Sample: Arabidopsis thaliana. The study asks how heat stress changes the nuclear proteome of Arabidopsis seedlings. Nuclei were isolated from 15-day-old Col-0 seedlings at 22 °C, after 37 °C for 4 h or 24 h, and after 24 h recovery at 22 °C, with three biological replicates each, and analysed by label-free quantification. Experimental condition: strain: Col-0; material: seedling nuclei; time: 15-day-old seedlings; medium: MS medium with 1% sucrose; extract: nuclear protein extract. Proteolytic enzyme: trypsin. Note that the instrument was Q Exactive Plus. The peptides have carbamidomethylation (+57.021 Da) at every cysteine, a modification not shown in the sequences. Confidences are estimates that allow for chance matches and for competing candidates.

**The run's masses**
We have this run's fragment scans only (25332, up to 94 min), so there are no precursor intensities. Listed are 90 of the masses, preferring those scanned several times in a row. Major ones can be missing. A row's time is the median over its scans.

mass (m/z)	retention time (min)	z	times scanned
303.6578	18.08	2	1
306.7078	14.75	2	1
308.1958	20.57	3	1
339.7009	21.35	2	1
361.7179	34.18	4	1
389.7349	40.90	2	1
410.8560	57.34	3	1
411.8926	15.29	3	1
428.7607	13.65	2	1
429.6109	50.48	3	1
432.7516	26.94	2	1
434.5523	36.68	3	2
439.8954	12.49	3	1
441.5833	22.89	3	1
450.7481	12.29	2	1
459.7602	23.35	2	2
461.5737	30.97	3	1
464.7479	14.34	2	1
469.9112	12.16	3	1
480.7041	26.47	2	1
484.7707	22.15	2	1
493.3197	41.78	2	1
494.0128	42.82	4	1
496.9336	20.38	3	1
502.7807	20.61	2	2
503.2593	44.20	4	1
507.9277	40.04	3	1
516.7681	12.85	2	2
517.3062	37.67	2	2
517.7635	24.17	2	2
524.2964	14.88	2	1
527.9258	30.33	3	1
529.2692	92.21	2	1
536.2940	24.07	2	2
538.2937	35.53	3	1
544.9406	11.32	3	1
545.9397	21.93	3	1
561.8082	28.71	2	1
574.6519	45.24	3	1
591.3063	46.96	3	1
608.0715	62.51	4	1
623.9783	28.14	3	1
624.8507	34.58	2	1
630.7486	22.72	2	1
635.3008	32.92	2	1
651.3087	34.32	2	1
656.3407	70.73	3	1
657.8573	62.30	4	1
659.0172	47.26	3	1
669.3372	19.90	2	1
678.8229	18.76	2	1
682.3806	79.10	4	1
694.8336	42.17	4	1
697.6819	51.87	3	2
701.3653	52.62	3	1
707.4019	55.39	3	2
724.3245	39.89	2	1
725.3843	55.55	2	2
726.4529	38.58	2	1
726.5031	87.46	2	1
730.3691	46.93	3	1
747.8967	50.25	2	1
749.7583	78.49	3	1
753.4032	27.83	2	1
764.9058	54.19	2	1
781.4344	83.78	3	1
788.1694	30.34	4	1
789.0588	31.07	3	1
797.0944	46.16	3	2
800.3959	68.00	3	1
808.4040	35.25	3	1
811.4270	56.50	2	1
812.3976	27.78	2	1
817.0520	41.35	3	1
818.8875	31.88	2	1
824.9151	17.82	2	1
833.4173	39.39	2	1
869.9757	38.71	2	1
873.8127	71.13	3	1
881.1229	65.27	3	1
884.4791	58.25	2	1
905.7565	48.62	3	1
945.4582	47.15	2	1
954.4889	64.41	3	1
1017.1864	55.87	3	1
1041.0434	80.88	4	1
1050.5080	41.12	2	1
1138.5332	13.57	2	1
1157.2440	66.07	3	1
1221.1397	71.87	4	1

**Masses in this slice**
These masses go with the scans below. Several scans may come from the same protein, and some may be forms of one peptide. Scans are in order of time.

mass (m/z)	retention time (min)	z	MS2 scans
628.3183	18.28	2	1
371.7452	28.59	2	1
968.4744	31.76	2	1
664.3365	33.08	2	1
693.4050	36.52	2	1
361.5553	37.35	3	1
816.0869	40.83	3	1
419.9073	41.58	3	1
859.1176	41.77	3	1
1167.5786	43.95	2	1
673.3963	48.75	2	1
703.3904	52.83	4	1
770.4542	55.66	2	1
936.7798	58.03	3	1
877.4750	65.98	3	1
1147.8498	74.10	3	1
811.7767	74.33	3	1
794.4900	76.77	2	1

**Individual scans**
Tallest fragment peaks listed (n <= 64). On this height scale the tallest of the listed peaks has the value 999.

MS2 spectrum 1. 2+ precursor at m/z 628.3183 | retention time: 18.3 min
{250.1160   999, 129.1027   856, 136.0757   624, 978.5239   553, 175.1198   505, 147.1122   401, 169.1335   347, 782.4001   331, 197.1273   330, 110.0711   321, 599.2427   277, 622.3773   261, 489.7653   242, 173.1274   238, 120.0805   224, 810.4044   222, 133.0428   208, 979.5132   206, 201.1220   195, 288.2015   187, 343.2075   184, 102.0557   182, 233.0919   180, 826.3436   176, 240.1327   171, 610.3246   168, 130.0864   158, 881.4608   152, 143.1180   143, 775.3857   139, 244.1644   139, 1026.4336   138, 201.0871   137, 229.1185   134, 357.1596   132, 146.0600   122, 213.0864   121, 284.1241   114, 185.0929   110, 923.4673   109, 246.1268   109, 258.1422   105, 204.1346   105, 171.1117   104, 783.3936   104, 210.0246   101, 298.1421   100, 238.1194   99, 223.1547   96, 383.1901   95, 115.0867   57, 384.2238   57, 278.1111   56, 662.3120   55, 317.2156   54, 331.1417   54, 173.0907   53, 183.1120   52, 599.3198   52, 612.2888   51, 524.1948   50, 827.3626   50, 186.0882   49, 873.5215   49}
Matched peaks: 147.1122 (y1 +K); 204.1346 (y2 +G); 317.2156 (y3 +L); 622.3773 (y6 +PAH); 782.4001 (y7 +C); 881.4608 (y8 +V); 978.5239 (y9 +P); 489.7653 (y9²⁺); 278.1111 (b2 +NY); 129.1027 (y1-H2O); 130.0864 (y1-NH3); 383.1901 (y7-NH3²⁺); 357.1596 (b3-H2O); 250.1160 (a2); 662.3120 (int. PVCPAH); 110.0711 (Imm-H); 133.0428 (Imm-C(cam)); 136.0757 (Imm-Y)
Sequence: NYPVCPAHLGK
Assignment confidence: high, 99%
Alternatives: none close
Protein: NAD(P)H-quinone oxidoreductase subunit N, chloroplastic (ndhN, Q9LVM2)

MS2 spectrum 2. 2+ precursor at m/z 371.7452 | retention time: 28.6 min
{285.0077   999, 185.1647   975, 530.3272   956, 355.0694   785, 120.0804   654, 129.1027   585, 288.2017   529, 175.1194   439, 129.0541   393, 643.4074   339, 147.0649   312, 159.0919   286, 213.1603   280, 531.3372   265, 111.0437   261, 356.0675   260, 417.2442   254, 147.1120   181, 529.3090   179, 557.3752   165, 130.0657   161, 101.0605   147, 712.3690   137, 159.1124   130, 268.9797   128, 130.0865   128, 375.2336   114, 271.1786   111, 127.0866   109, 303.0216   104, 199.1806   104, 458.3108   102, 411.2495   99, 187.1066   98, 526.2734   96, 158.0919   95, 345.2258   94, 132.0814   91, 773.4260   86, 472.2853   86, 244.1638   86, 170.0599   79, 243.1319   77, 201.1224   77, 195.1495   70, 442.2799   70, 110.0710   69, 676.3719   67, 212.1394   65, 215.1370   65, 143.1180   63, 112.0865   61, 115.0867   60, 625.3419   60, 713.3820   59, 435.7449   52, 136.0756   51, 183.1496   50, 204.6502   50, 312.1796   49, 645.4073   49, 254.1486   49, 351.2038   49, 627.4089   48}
Matched peaks: nothing assigned
Sequence: no reliable match

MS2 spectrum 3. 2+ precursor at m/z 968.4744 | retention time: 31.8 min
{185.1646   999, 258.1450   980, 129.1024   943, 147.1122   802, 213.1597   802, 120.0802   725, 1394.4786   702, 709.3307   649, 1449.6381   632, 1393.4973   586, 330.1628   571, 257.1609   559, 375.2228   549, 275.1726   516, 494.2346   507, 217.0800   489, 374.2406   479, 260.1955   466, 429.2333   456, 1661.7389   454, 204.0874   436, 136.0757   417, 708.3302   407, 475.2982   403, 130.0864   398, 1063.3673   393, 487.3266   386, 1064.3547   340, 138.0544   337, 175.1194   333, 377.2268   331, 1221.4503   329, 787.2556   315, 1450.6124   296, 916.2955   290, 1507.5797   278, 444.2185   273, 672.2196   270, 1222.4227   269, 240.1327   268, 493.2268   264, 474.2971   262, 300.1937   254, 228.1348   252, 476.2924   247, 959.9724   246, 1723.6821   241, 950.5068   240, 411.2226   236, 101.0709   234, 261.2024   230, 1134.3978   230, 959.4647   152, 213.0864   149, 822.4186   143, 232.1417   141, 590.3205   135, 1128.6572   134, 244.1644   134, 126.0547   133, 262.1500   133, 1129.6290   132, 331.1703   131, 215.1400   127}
Matched peaks: 147.1122 (y1 +K); 275.1726 (y2 +Q); 374.2406 (y3 +V); 487.3266 (y4 +I); 1128.6572 (y10); 1449.6381 (b13); 1661.7389 (b15 +IV); 129.1024 (y1-H2O); 130.0864 (y1-NH3); 257.1609 (y2-H2O); 258.1450 (y2-NH3); 213.0864 (b2-H2O); 959.4647 (precursor-H2O²⁺); 959.9724 (precursor-NH3²⁺); 101.0709 (Imm-Q); 120.0802 (Imm-F)
Sequence: ETFEDADERLGADIVQK
Assignment confidence: fairly high, 90%
Alternatives: none close
Protein: Chaperonin 60 subunit alpha 1, chloroplastic (CPN60A1, P21238)

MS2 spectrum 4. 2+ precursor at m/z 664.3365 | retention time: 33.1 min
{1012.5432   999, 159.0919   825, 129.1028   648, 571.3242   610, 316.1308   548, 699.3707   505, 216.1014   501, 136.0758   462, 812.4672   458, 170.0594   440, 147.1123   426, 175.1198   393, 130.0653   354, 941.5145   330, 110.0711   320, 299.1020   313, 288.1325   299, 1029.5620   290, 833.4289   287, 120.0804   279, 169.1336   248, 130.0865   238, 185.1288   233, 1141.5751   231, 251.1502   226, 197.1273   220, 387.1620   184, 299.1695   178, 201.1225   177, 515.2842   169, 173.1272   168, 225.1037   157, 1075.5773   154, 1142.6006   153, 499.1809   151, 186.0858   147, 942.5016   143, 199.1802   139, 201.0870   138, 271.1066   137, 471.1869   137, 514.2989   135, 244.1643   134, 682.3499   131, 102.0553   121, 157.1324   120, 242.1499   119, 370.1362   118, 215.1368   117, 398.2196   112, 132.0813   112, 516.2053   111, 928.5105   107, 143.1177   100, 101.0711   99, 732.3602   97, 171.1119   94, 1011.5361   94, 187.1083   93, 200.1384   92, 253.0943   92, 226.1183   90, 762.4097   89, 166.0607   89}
Matched peaks: 175.1198 (y1 +R); 514.2989 (y4 +PLE); 571.3242 (y5 +G); 699.3707 (y6 +Q); 812.4672 (y7 +I); 941.5145 (y8 +E); 1012.5432 (y9 +A); 1141.5751 (y10 +E); 316.1308 (b2 +WE); 387.1620 (b3 +A); 516.2053 (b4 +E); 682.3499 (y6-NH3); 398.2196 (y7-NH3²⁺); 288.1325 (a2); 299.1695 (int. IQG); 101.0711 (Imm-Q); 102.0553 (Imm-E); 159.0919 (Imm-W)
Sequence: WEAEIQGPLER
Assignment confidence: high, 99%
Alternatives: none close
Protein: BAG family molecular chaperone regulator 7 (BAG7, Q9LVA0)

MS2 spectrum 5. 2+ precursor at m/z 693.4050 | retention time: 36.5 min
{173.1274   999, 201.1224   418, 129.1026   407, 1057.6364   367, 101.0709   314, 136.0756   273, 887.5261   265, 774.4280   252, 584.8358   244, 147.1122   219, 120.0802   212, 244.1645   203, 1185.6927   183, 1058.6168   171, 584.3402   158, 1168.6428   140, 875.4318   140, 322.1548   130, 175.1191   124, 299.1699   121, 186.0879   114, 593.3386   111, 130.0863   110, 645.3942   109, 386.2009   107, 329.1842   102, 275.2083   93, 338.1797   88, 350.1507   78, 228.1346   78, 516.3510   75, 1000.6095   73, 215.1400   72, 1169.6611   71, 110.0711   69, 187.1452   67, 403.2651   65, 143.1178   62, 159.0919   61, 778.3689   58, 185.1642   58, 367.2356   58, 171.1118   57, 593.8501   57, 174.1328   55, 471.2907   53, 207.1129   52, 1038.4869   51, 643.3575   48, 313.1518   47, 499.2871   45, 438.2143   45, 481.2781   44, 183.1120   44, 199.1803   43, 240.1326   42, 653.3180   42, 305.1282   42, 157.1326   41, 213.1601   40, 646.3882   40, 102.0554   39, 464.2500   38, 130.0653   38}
Matched peaks: 147.1122 (y1 +K); 275.2083 (y2 +K); 403.2651 (y3 +Q); 516.3510 (y4 +L); 645.3942 (y5 +E); 774.4280 (y6 +E); 887.5261 (y7 +I); 1000.6095 (y8 +L); 1057.6364 (y9 +G); 1185.6927 (y10 +Q); 593.3386 (y10²⁺); 201.1224 (b2 +TV); 329.1842 (b3 +Q); 386.2009 (b4 +G); 499.2871 (b5 +L); 129.1026 (y1-H2O); 130.0863 (y1-NH3); 1168.6428 (y10-NH3); 584.3402 (y10-H2O²⁺); 584.8358 (y10-NH3²⁺); 183.1120 (b2-H2O); 481.2781 (b5-H2O); 173.1274 (a2); 471.2907 (a5); 143.1178 (int. GL-CO); 171.1118 (int. GL); 186.0879 (int. QG); 228.1346 (int. VQ); 299.1699 (int. QGL); 101.0709 (Imm-Q); 102.0554 (Imm-E); 174.1328 (a2 iso1)
Sequence: TVQGLIEELQKK
Assignment confidence: high, 99%
Alternatives: none close
Protein: Chaperonin 60 subunit alpha 1, chloroplastic (CPN60A1, P21238)

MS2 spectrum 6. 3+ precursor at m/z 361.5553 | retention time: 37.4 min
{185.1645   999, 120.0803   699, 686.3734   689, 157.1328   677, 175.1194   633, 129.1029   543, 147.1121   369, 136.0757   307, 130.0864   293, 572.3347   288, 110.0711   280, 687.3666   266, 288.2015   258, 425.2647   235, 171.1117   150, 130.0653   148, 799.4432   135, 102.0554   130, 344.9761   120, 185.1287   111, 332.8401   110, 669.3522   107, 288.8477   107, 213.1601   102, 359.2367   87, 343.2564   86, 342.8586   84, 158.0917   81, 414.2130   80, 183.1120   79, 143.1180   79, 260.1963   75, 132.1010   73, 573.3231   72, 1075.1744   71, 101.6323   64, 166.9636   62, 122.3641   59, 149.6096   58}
Matched peaks: 175.1194 (y1 +R); 288.2015 (y2 +I); 425.2647 (y3 +H); 572.3347 (y4 +F); 686.3734 (y5 +N); 799.4432 (y6 +L); 213.1601 (b2 +LV); 158.0917 (y1-NH3); 669.3522 (y5-NH3); 185.1645 (a2); 143.1180 (int. VA-CO); 157.1328 (int. AL-CO); 171.1117 (int. VA); 185.1287 (int. AL); 110.0711 (Imm-H); 120.0803 (Imm-F)
Sequence: LVALNFHIR
Assignment confidence: high, 99%
Alternatives: none close
Protein: Alkaline/neutral invertase E, chloroplastic (INVE, Q9FK88)

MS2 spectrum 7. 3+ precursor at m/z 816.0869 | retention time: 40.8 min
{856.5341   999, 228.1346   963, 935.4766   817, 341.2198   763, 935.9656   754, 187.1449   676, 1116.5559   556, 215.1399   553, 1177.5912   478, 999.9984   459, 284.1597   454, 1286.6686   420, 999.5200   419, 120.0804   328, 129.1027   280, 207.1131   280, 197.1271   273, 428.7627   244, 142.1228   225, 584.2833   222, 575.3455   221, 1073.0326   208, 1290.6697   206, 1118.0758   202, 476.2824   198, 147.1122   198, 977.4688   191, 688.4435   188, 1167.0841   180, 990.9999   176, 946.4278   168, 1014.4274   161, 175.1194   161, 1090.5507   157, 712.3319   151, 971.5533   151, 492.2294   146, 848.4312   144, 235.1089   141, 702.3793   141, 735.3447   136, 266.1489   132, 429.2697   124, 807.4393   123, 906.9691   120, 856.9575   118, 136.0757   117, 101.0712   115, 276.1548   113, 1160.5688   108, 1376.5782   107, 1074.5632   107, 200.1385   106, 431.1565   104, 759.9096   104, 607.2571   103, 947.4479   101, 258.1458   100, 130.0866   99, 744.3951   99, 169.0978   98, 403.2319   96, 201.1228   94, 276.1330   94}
Matched peaks: 175.1194 (y1 +R); 476.2824 (y4 +TSL); 575.3455 (y5 +V); 688.4435 (y6 +L); 856.5341 (y8 +PA); 428.7627 (y8²⁺); 971.5533 (y9 +D); 1286.6686 (y12 +PSM); 906.9691 (y17²⁺); 935.4766 (y18²⁺ +G); 999.5200 (y19²⁺ +Q); 1073.0326 (y20²⁺ +F); 1116.5559 (y21²⁺ +S); 1167.0841 (y22²⁺ +T); 215.1399 (b2 +IT); 1160.5688 (b11); 990.9999 (y19-NH3²⁺); 197.1271 (b2-H2O); 284.1597 (b3-H2O); 977.4688 (b19-NH3²⁺); 187.1449 (a2); 169.0978 (int. PA); 201.1228 (int. VT); 207.1131 (int. SF-CO); 235.1089 (int. SF); 276.1330 (int. FQ); 431.1565 (int. DPSM); 101.0712 (Imm-Q); 120.0804 (Imm-F)
Sequence: ITSFQGTGRPDPSMDPALVTSLR
Assignment confidence: high, 99%
Alternatives: none close
Protein: Peroxidase 57 (PER57, Q43729)

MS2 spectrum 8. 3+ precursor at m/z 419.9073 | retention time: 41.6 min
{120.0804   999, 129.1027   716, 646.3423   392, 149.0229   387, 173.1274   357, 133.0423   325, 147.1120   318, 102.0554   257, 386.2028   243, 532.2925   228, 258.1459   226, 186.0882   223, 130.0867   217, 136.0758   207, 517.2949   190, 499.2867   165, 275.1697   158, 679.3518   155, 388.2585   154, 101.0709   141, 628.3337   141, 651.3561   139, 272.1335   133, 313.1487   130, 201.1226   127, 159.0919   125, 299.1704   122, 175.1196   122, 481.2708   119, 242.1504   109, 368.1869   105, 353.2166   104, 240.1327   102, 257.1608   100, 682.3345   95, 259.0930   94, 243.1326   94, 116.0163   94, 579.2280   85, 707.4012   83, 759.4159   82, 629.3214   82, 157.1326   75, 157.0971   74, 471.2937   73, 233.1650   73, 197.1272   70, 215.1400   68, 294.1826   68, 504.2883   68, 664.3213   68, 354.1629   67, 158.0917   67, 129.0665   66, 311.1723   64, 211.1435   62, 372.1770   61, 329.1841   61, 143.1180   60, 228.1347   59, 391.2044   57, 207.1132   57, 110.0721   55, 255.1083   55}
Against scan 5, this peptide measures about 128.10 Da lighter. The peaks in common include scan 5's b2, b3, b4, b5 and y1. Moved by the same mass: that scan's y3 to 275.1697 (y2 here), y4 to 388.2585 (y3 here), y5 to 517.2949 (y4 here), y6 to 646.3423 (y5 here), y7 to 759.4159 (y6 here).
Matched peaks: 147.1120 (y1 +K); 275.1697 (y2 +Q); 388.2585 (y3 +L); 517.2949 (y4 +E); 646.3423 (y5 +E); 759.4159 (y6 +I); 201.1226 (b2 +TV); 329.1841 (b3 +Q); 386.2028 (b4 +G); 499.2867 (b5 +L); 129.1027 (y1-H2O); 130.0867 (y1-NH3); 257.1608 (y2-H2O); 258.1459 (y2-NH3); 628.3337 (y5-H2O); 629.3214 (y5-NH3); 311.1723 (b3-H2O); 368.1869 (b4-H2O); 481.2708 (b5-H2O); 173.1274 (a2); 471.2937 (a5); 299.1704 (int. QGL); 354.1629 (int. IEE-H2O); 372.1770 (int. IEE); 101.0709 (Imm-Q); 102.0554 (Imm-E)
Sequence: TVQGLIEELQK
Assignment confidence: high, 99%
Alternatives: none close
Protein: Chaperonin 60 subunit alpha 1, chloroplastic (CPN60A1, P21238)

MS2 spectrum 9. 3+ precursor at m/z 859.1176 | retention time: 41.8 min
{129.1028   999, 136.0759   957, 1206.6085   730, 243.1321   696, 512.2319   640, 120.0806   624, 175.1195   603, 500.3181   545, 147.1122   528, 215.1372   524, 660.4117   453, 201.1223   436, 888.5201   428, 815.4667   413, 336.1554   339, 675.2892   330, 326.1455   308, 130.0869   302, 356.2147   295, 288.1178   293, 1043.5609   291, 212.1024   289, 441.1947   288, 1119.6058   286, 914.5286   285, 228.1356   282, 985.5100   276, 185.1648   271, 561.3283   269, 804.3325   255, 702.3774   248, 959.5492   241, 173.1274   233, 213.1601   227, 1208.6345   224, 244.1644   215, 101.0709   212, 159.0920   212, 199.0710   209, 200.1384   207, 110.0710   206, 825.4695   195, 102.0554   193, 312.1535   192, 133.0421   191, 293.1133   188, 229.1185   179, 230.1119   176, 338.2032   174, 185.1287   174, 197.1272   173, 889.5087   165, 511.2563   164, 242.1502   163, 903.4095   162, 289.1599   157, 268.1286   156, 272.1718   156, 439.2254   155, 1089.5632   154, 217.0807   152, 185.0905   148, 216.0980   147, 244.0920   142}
Matched peaks: 175.1195 (y1 +R); 561.3283 (y5); 660.4117 (y6 +V); 888.5201 (y8 +DI); 959.5492 (y9 +A); 1206.6085 (y11 +SC); 825.4695 (b8); 985.5100 (b9 +C); 101.0709 (Imm-Q); 102.0554 (Imm-E); 133.0421 (Imm-C(cam))
Sequence: IKAQLEAACPSTVSCADIVTLATR
Assignment confidence: fairly high, 90%
Alternatives: none close
Protein: Peroxidase 57 (PER57, Q43729)

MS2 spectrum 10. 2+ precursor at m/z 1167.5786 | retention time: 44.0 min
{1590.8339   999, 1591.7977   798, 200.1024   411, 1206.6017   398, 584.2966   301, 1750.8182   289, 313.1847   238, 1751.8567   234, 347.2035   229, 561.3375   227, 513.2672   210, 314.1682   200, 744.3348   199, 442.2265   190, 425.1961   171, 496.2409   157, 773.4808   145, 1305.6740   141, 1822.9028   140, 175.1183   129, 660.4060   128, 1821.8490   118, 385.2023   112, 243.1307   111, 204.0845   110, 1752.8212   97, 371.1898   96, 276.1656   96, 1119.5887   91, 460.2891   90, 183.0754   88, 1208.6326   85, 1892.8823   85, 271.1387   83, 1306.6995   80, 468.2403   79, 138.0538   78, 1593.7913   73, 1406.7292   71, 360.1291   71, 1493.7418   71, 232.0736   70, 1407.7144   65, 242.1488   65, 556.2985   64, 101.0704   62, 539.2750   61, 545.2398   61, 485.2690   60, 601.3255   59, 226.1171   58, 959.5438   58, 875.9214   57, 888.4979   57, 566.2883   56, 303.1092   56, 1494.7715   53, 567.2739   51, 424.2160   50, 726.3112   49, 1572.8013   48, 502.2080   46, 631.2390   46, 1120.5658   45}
Compared with scan 9, the neutral mass is about 241.19 Da lighter. Shared peaks include scan 9's y1, y5, y6, y9 and y11. Moved by the same mass: that scan's b9 to 744.3348 (b7 here).
Matched peaks: 175.1183 (y1 +R); 276.1656 (y2 +T); 347.2035 (y3 +A); 460.2891 (y4 +L); 561.3375 (y5 +T); 660.4060 (y6 +V); 773.4808 (y7 +I); 888.4979 (y8 +D); 959.5438 (y9 +A); 1119.5887 (y10 +C); 1206.6017 (y11 +S); 1305.6740 (y12 +V); 1406.7292 (y13 +T); 1493.7418 (y14 +S); 1590.8339 (y15 +P); 1750.8182 (y16 +C); 875.9214 (y16²⁺); 1821.8490 (y17 +A); 1892.8823 (y18 +A); 200.1024 (b2 +AQ); 313.1847 (b3 +L); 442.2265 (b4 +E); 513.2672 (b5 +A); 584.2966 (b6 +A); 744.3348 (b7 +C); 1572.8013 (y15-H2O); 183.0754 (b2-NH3); 424.2160 (b4-H2O); 425.1961 (b4-NH3); 496.2409 (b5-NH3); 566.2883 (b6-H2O); 567.2739 (b6-NH3); 726.3112 (b7-H2O); 485.2690 (a5); 232.0736 (int. AC); 242.1488 (int. QL); 243.1307 (int. LE); 303.1092 (int. AAC); 314.1682 (int. LEA); 371.1898 (int. QLE); 101.0704 (Imm-Q)
Sequence: AQLEAACPSTVSCADIVTLATR
Assignment confidence: high, 99%
Alternatives: none close
Protein: Peroxidase 57 (PER57, Q43729)

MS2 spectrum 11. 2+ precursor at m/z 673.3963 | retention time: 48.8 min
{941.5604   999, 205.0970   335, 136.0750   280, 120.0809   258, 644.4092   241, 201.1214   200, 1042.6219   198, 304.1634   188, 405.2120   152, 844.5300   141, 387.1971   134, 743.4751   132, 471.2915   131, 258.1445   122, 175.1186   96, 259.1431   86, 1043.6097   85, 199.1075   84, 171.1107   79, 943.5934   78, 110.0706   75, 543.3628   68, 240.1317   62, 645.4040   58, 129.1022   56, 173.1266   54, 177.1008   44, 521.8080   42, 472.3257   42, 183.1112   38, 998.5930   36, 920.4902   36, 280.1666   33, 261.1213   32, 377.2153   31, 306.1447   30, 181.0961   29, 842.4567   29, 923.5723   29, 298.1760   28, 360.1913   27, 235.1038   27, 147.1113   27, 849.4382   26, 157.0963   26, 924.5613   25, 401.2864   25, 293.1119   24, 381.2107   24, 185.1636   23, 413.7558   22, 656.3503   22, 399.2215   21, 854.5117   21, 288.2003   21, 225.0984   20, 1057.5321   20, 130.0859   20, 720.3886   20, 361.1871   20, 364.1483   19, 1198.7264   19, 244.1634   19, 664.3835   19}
Matched peaks: 175.1186 (y1 +R); 288.2003 (y2 +L); 401.2864 (y3 +L); 472.3257 (y4 +A); 543.3628 (y5 +A); 644.4092 (y6 +T); 743.4751 (y7 +V); 844.5300 (y8 +T); 941.5604 (y9 +P); 471.2915 (y9²⁺); 1042.6219 (y10 +T); 521.8080 (y10²⁺); 1198.7264 (y12 +GV); 205.0970 (b2 +FG); 304.1634 (b3 +V); 405.2120 (b4 +T); 413.7558 (y8-H2O²⁺); 923.5723 (y9-H2O); 924.5613 (y9-NH3); 387.1971 (b4-H2O); 177.1008 (a2); 377.2153 (a4); 664.3835 (precursor-H2O²⁺); 129.1022 (int. GV-CO); 157.0963 (int. GV); 171.1107 (int. TP-CO); 173.1266 (int. VT-CO); 181.0961 (int. TP-H2O); 183.1112 (int. VT-H2O); 199.1075 (int. TP); 201.1214 (int. VT); 240.1317 (int. GVT-H2O); 258.1445 (int. GVT); 280.1666 (int. VTP-H2O); 298.1760 (int. VTP); 399.2215 (int. VTPT); 120.0809 (Imm-F)
Sequence: FGVTPTVTAALLR
Assignment confidence: high, 99%
Alternatives: none close
Protein: Peroxidase 57 (PER57, Q43729)

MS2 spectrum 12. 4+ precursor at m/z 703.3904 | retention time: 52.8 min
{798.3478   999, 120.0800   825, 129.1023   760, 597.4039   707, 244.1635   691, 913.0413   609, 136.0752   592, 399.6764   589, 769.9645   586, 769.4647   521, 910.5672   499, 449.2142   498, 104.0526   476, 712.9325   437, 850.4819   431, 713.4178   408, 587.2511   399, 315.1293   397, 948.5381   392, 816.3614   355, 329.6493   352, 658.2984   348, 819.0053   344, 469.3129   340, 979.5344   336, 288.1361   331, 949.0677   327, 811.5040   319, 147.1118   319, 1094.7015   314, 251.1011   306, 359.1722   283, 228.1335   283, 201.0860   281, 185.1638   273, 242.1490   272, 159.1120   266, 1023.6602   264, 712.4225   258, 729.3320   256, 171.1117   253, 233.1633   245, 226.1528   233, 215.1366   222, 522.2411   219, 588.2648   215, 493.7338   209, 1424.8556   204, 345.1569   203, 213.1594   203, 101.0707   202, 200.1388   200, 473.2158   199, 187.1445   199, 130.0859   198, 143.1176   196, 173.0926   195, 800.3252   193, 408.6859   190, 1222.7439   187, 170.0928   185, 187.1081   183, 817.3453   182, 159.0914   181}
Matched peaks: 147.1118 (y1 +K); 244.1635 (y2 +P); 469.3129 (y4 +PK); 597.4039 (y5 +K); 712.4225 (y6 +D); 811.5040 (y7 +V); 910.5672 (y8 +V); 1023.6602 (y9 +I); 1094.7015 (y10 +A); 1222.7439 (y11 +Q); 1424.8556 (y13 +TT); 712.9325 (y13²⁺); 769.4647 (y14²⁺ +L); 819.0053 (y15²⁺ +V); 913.0413 (y17²⁺ +GM); 948.5381 (y18²⁺ +A); 345.1569 (b3 +CAL); 473.2158 (b4 +Q); 587.2511 (b5 +N); 658.2984 (b6 +A); 729.3320 (b7 +A); 816.3614 (b8 +S); 129.1023 (y1-H2O); 130.0859 (y1-NH3); 226.1528 (y2-H2O); 798.3478 (b8-H2O); 143.1176 (int. VA-CO); 159.1120 (int. SV-CO); 171.1117 (int. VA); 185.1638 (int. VL-CO); 187.1081 (int. SV); 187.1445 (int. LT-CO); 213.1594 (int. VL); 215.1366 (int. LT); 228.1335 (int. VAG); 242.1490 (int. LQ); 288.1361 (int. GMV); 359.1722 (int. VAGM); 101.0707 (Imm-Q); 104.0526 (Imm-M); 769.9645 (y14²⁺ iso1)
Sequence: CALQNAASVAGMVLTTQAIVVDKPKPK
Assignment confidence: high, 99%
Alternatives: none close
Protein: Chaperonin 60 subunit alpha 1, chloroplastic (CPN60A1, P21238)

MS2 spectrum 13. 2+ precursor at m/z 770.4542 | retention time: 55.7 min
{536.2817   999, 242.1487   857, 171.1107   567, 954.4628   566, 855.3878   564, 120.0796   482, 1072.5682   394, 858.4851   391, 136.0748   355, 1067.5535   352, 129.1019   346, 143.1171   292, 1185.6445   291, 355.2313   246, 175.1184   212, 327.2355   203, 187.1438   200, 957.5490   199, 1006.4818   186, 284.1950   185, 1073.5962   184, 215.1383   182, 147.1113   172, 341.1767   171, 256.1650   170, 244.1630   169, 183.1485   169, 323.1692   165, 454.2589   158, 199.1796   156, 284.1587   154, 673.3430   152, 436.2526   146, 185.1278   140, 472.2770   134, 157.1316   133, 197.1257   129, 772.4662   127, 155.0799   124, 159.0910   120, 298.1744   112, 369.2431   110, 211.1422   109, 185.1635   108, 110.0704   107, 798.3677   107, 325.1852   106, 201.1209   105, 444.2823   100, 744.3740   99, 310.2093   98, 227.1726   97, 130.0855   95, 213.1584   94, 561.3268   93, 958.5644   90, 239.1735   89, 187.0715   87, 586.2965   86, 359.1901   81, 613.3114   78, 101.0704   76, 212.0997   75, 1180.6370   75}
Matched peaks: 147.1113 (y1 +K); 561.3268 (y5); 858.4851 (y8 +SPI); 957.5490 (y9 +V); 1072.5682 (y10 +D); 1185.6445 (y11 +L); 171.1107 (b2 +VA); 242.1487 (b3 +A); 355.2313 (b4 +L); 129.1019 (y1-H2O); 130.0855 (y1-NH3); 327.2355 (y3-H2O); 143.1171 (a2); 256.1650 (int. AAL); 284.1587 (int. VSP); 298.1744 (int. SPI); 369.2431 (int. AALL)
Sequence: VAALLDVSPITDVVK
Assignment confidence: high, 99%
Alternatives: none close
Protein: Electron transfer flavoprotein subunit alpha, mitochondrial (ETFA, Q9C6I6)

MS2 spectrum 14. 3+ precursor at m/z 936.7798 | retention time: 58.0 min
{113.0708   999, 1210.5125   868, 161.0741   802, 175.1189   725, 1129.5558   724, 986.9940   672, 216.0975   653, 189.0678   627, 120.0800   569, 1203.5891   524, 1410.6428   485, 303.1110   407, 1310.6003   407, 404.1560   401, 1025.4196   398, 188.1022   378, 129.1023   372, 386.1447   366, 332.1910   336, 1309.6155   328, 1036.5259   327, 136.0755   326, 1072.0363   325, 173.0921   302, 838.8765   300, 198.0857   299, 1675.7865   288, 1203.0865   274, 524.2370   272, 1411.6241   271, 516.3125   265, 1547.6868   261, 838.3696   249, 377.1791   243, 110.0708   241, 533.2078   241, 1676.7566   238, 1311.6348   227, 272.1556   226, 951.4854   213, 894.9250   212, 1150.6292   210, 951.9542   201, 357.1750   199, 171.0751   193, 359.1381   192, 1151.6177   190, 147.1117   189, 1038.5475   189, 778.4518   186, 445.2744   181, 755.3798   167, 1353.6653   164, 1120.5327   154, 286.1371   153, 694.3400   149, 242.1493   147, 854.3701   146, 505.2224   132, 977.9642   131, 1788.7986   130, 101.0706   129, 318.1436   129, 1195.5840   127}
Matched peaks: 175.1189 (y1 +R); 377.1791 (y3 +SD); 524.2370 (y4 +F); 694.3400 (y6 +GL); 854.3701 (y7 +C); 1210.5125 (y11); 1309.6155 (y12 +V); 1410.6428 (y13 +T); 1547.6868 (y14 +H); 1675.7865 (y16 +GA); 838.3696 (y16²⁺); 894.9250 (y17²⁺ +L); 951.4854 (y18²⁺ +L); 986.9940 (y19²⁺ +A); 1036.5259 (y20²⁺ +V); 1072.0363 (y21²⁺ +A); 1129.5558 (y22²⁺ +D); 1203.0865 (y23²⁺ +F); 189.0678 (b2 +GM); 303.1110 (b3 +N); 404.1560 (b4 +T); 977.9642 (b20²⁺); 1120.5327 (y22-H2O²⁺); 386.1447 (b4-H2O); 533.2078 (b5-H2O); 161.0741 (a2); 188.1022 (int. NT-CO); 198.0857 (int. NT-H2O); 216.0975 (int. NT); 242.1493 (int. AVA); 286.1371 (int. DAV); 357.1750 (int. DAVA); 101.0706 (Imm-Q); 110.0708 (Imm-H); 120.0800 (Imm-F); 838.8765 (y16²⁺ iso1); 1203.5891 (y23²⁺ iso1)
Sequence: GMNTFDAVALLGAHTVGQGNCGLFSDR
Assignment confidence: high, 99%
Alternatives: none close
Protein: Peroxidase 57 (PER57, Q43729)

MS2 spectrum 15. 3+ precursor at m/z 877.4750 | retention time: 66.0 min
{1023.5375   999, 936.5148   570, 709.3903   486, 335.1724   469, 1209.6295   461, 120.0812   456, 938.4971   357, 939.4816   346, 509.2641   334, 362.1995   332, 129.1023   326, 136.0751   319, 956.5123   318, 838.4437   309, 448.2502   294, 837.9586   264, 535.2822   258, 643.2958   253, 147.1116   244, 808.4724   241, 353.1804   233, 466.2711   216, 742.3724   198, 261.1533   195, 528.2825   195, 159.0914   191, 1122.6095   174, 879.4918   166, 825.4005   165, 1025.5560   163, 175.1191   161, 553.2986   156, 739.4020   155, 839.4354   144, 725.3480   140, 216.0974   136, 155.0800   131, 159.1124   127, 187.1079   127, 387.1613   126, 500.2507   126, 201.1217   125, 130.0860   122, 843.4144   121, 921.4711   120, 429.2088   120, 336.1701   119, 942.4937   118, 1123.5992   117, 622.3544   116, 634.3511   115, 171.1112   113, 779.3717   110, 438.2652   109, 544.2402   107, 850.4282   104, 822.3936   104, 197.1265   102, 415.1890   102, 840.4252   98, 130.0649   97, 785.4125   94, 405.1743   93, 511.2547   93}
Matched peaks: 147.1116 (y1 +K); 261.1533 (y2 +N); 362.1995 (y3 +T); 509.2641 (y4 +F); 622.3544 (y5 +L); 709.3903 (y6 +S); 808.4724 (y7 +V); 879.4918 (y8 +A); 936.5148 (y9 +G); 1023.5375 (y10 +S); 1122.6095 (y11 +V); 1209.6295 (y12 +S); 837.9586 (y17²⁺); 187.1079 (b2 +VS); 415.1890 (b4 +NN); 528.2825 (b5 +L); 643.2958 (b6 +D); 742.3724 (b7 +V); 843.4144 (b8 +T); 956.5123 (b9 +L); 129.1023 (y1-H2O); 130.0860 (y1-NH3); 553.2986 (y11-NH3²⁺); 511.2547 (b5-NH3); 725.3480 (b7-NH3); 825.4005 (b8-H2O); 938.4971 (b9-H2O); 939.4816 (b9-NH3); 159.1124 (a2); 155.0800 (int. PG); 171.1112 (int. AV); 201.1217 (int. VT); 216.0974 (int. TN); 353.1804 (int. PGPT); 429.2088 (int. SNNL); 120.0812 (Imm-F)
Sequence: VSNNLDVTLPGPTISVSGAVSLFTNK
Assignment confidence: high, 99%
Alternatives: none close
Protein: Peroxidase 57 (PER57, Q43729)

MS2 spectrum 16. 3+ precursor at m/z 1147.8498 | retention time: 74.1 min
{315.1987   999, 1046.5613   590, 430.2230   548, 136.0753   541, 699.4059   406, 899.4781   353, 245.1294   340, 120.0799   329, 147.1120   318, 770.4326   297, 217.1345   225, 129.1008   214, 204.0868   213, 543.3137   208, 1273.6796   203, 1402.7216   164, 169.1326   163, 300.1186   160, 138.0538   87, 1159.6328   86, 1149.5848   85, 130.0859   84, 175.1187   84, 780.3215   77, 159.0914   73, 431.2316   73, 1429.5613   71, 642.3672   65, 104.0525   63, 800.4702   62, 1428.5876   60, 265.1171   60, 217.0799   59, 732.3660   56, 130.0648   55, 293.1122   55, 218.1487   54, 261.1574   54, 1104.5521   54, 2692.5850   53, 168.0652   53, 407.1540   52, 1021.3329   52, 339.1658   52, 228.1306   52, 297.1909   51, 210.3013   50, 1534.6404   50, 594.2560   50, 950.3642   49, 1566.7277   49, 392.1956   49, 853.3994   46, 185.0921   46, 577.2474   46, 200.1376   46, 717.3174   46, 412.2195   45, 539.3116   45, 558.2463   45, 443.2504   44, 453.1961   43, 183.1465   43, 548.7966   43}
Matched peaks: 147.1120 (y1 +K); 218.1487 (y2 +A); 315.1987 (y3 +P); 430.2230 (y4 +D); 543.3137 (y5 +I); 642.3672 (y6 +V); 699.4059 (y7 +G); 770.4326 (y8 +A); 899.4781 (y9 +E); 1046.5613 (y10 +F); 1159.6328 (y11 +L); 1273.6796 (y12 +N); 1402.7216 (y13 +E); 245.1294 (b2 +IM); 392.1956 (b3 +F); 594.2560 (b5 +SD); 780.3215 (b6 +W); 1428.5876 (b12); 129.1008 (y1-H2O); 130.0859 (y1-NH3); 200.1376 (y2-H2O); 297.1909 (y3-H2O); 412.2195 (y4-H2O); 217.1345 (a2); 217.0799 (int. TD); 261.1574 (int. LF); 265.1171 (int. TY); 293.1122 (int. YE); 407.1540 (int. YEN); 104.0525 (Imm-M); 120.0799 (Imm-F); 136.0753 (Imm-Y); 159.0914 (Imm-W)
Sequence: IMFSDWENGYNAMTDTYENLFEAGVIDPAK
Assignment confidence: high, 99%
Alternatives: none close
Protein: Chaperonin 60 subunit alpha 1, chloroplastic (CPN60A1, P21238)

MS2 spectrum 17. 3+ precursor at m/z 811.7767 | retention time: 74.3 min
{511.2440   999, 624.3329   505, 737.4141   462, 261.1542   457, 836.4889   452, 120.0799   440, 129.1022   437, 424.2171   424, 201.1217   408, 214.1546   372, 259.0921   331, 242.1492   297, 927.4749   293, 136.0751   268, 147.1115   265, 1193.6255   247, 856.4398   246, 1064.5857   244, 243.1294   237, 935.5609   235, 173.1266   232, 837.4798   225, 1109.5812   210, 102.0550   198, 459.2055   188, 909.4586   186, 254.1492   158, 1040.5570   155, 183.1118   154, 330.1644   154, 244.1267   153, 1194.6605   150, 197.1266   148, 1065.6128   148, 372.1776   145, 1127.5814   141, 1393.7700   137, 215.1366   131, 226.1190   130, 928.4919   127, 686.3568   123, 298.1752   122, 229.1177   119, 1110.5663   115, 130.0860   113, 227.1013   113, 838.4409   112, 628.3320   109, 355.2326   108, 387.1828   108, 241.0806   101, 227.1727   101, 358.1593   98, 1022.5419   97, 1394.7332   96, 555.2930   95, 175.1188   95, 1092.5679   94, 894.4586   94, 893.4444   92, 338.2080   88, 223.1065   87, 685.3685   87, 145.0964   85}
Matched peaks: 147.1115 (y1 +K); 261.1542 (y2 +N); 424.2171 (y3 +Y); 511.2440 (y4 +S); 624.3329 (y5 +L); 737.4141 (y6 +L); 836.4889 (y7 +V); 935.5609 (y8 +V); 1064.5857 (y9 +E); 1193.6255 (y10 +E); 1393.7700 (y12 +SL); 242.1492 (b2 +QI); 355.2326 (b3 +L); 628.3320 (b6 +GTD); 856.4398 (b8 +LD); 927.4749 (b9 +A); 1040.5570 (b10 +L); 1127.5814 (b11 +S); 129.1022 (y1-H2O); 130.0860 (y1-NH3); 244.1267 (y2-NH3); 338.2080 (b3-NH3); 838.4409 (b8-H2O); 909.4586 (b9-H2O); 1022.5419 (b10-H2O); 1109.5812 (b11-H2O); 1110.5663 (b11-NH3); 214.1546 (a2); 173.1266 (int. LS-CO); 183.1118 (int. LS-H2O); 201.1217 (int. LS); 227.1727 (int. IL); 229.1177 (int. DL); 241.0806 (int. EE-H2O); 259.0921 (int. EE); 330.1644 (int. TDL); 358.1593 (int. EEV); 372.1776 (int. LEE); 387.1828 (int. LGTD); 459.2055 (int. SLEE); 102.0550 (Imm-E); 136.0751 (Imm-Y)
Sequence: QILGTDLDALSLEEVVLLSYNK
Assignment confidence: high, 99%
Alternatives: none close
Protein: Superoxide dismutase [Fe] 2, chloroplastic (FSD2, Q9LU64)

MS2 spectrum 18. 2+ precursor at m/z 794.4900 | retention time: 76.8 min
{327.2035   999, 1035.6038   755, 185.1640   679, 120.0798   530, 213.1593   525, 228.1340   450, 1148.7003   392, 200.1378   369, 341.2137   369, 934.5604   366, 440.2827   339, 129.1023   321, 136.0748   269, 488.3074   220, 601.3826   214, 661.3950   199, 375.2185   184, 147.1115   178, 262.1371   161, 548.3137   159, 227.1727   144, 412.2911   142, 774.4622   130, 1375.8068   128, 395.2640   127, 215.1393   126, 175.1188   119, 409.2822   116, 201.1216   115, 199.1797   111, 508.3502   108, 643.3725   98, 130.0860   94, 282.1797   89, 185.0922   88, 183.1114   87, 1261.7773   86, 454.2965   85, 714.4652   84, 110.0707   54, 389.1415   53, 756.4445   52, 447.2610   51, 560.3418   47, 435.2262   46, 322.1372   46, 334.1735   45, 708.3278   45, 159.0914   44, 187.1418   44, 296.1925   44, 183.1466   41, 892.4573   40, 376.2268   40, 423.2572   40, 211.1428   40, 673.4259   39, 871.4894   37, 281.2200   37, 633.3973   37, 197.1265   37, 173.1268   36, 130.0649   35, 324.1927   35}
Matched peaks: 147.1115 (y1 +K); 262.1371 (y2 +D); 375.2185 (y3 +L); 488.3074 (y4 +L); 601.3826 (y5 +L); 714.4652 (y6 +I); 934.5604 (y8 +GY); 1035.6038 (y9 +T); 1148.7003 (y10 +L); 1261.7773 (y11 +L); 1375.8068 (y12 +N); 213.1593 (b2 +VL); 327.2035 (b3 +N); 440.2827 (b4 +L); 129.1023 (y1-H2O); 130.0860 (y1-NH3); 423.2572 (b4-NH3); 185.1640 (a2); 412.2911 (a4); 187.1418 (int. LT-CO); 197.1265 (int. LT-H2O); 199.1797 (int. LL-CO); 200.1378 (int. LN-CO); 215.1393 (int. LT); 227.1727 (int. LL); 228.1340 (int. LN); 322.1372 (int. TGY); 334.1735 (int. GYI); 341.2137 (int. LNL); 454.2965 (int. LNLL); 136.0748 (Imm-Y)
Sequence: VLNLLTGYILLLDK
Assignment confidence: high, 99%
Alternatives: none close
Protein: hypothetical protein (AT9943_LOCUS659, A0A7G2DSW7)

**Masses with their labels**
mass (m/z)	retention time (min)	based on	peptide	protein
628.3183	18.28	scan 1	NYPVCPAHLGK	ndhN
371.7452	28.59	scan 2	no label	-
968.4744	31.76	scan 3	ETFEDADERLGADIVQK	CPN60A1
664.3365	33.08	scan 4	WEAEIQGPLER	BAG7
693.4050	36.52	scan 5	TVQGLIEELQKK	CPN60A1
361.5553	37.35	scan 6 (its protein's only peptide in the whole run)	LVALNFHIR	INVE (rests on one peptide)
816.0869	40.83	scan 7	ITSFQGTGRPDPSMDPALVTSLR	PER57
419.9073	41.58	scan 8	TVQGLIEELQK	CPN60A1
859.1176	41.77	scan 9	IKAQLEAACPSTVSCADIVTLATR	PER57
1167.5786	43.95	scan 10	AQLEAACPSTVSCADIVTLATR	PER57
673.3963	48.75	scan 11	FGVTPTVTAALLR	PER57
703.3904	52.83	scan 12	CALQNAASVAGMVLTTQAIVVDKPKPK	CPN60A1
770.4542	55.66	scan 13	VAALLDVSPITDVVK	ETFA
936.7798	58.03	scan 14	GMNTFDAVALLGAHTVGQGNCGLFSDR	PER57
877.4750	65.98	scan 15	VSNNLDVTLPGPTISVSGAVSLFTNK	PER57
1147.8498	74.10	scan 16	IMFSDWENGYNAMTDTYENLFEAGVIDPAK	CPN60A1
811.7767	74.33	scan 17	QILGTDLDALSLEEVVLLSYNK	FSD2
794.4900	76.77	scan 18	VLNLLTGYILLLDK	hypothetical protein (A0A7G2DSW7)

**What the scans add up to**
- Scans 3, 5, 8, 12 and 16: 5 peptides of Chaperonin 60 subunit alpha 1, chloroplastic (CPN60A1, P21238). These scans cover residues 167-178, 475-491, 515-544 and 548-574 of its 586 residues.
- Scans 7, 9, 10, 11, 14 and 15: 6 peptides of Peroxidase 57 (PER57, Q43729). These scans cover residues 48-60, 101-124 and 146-221 of its 313 residues.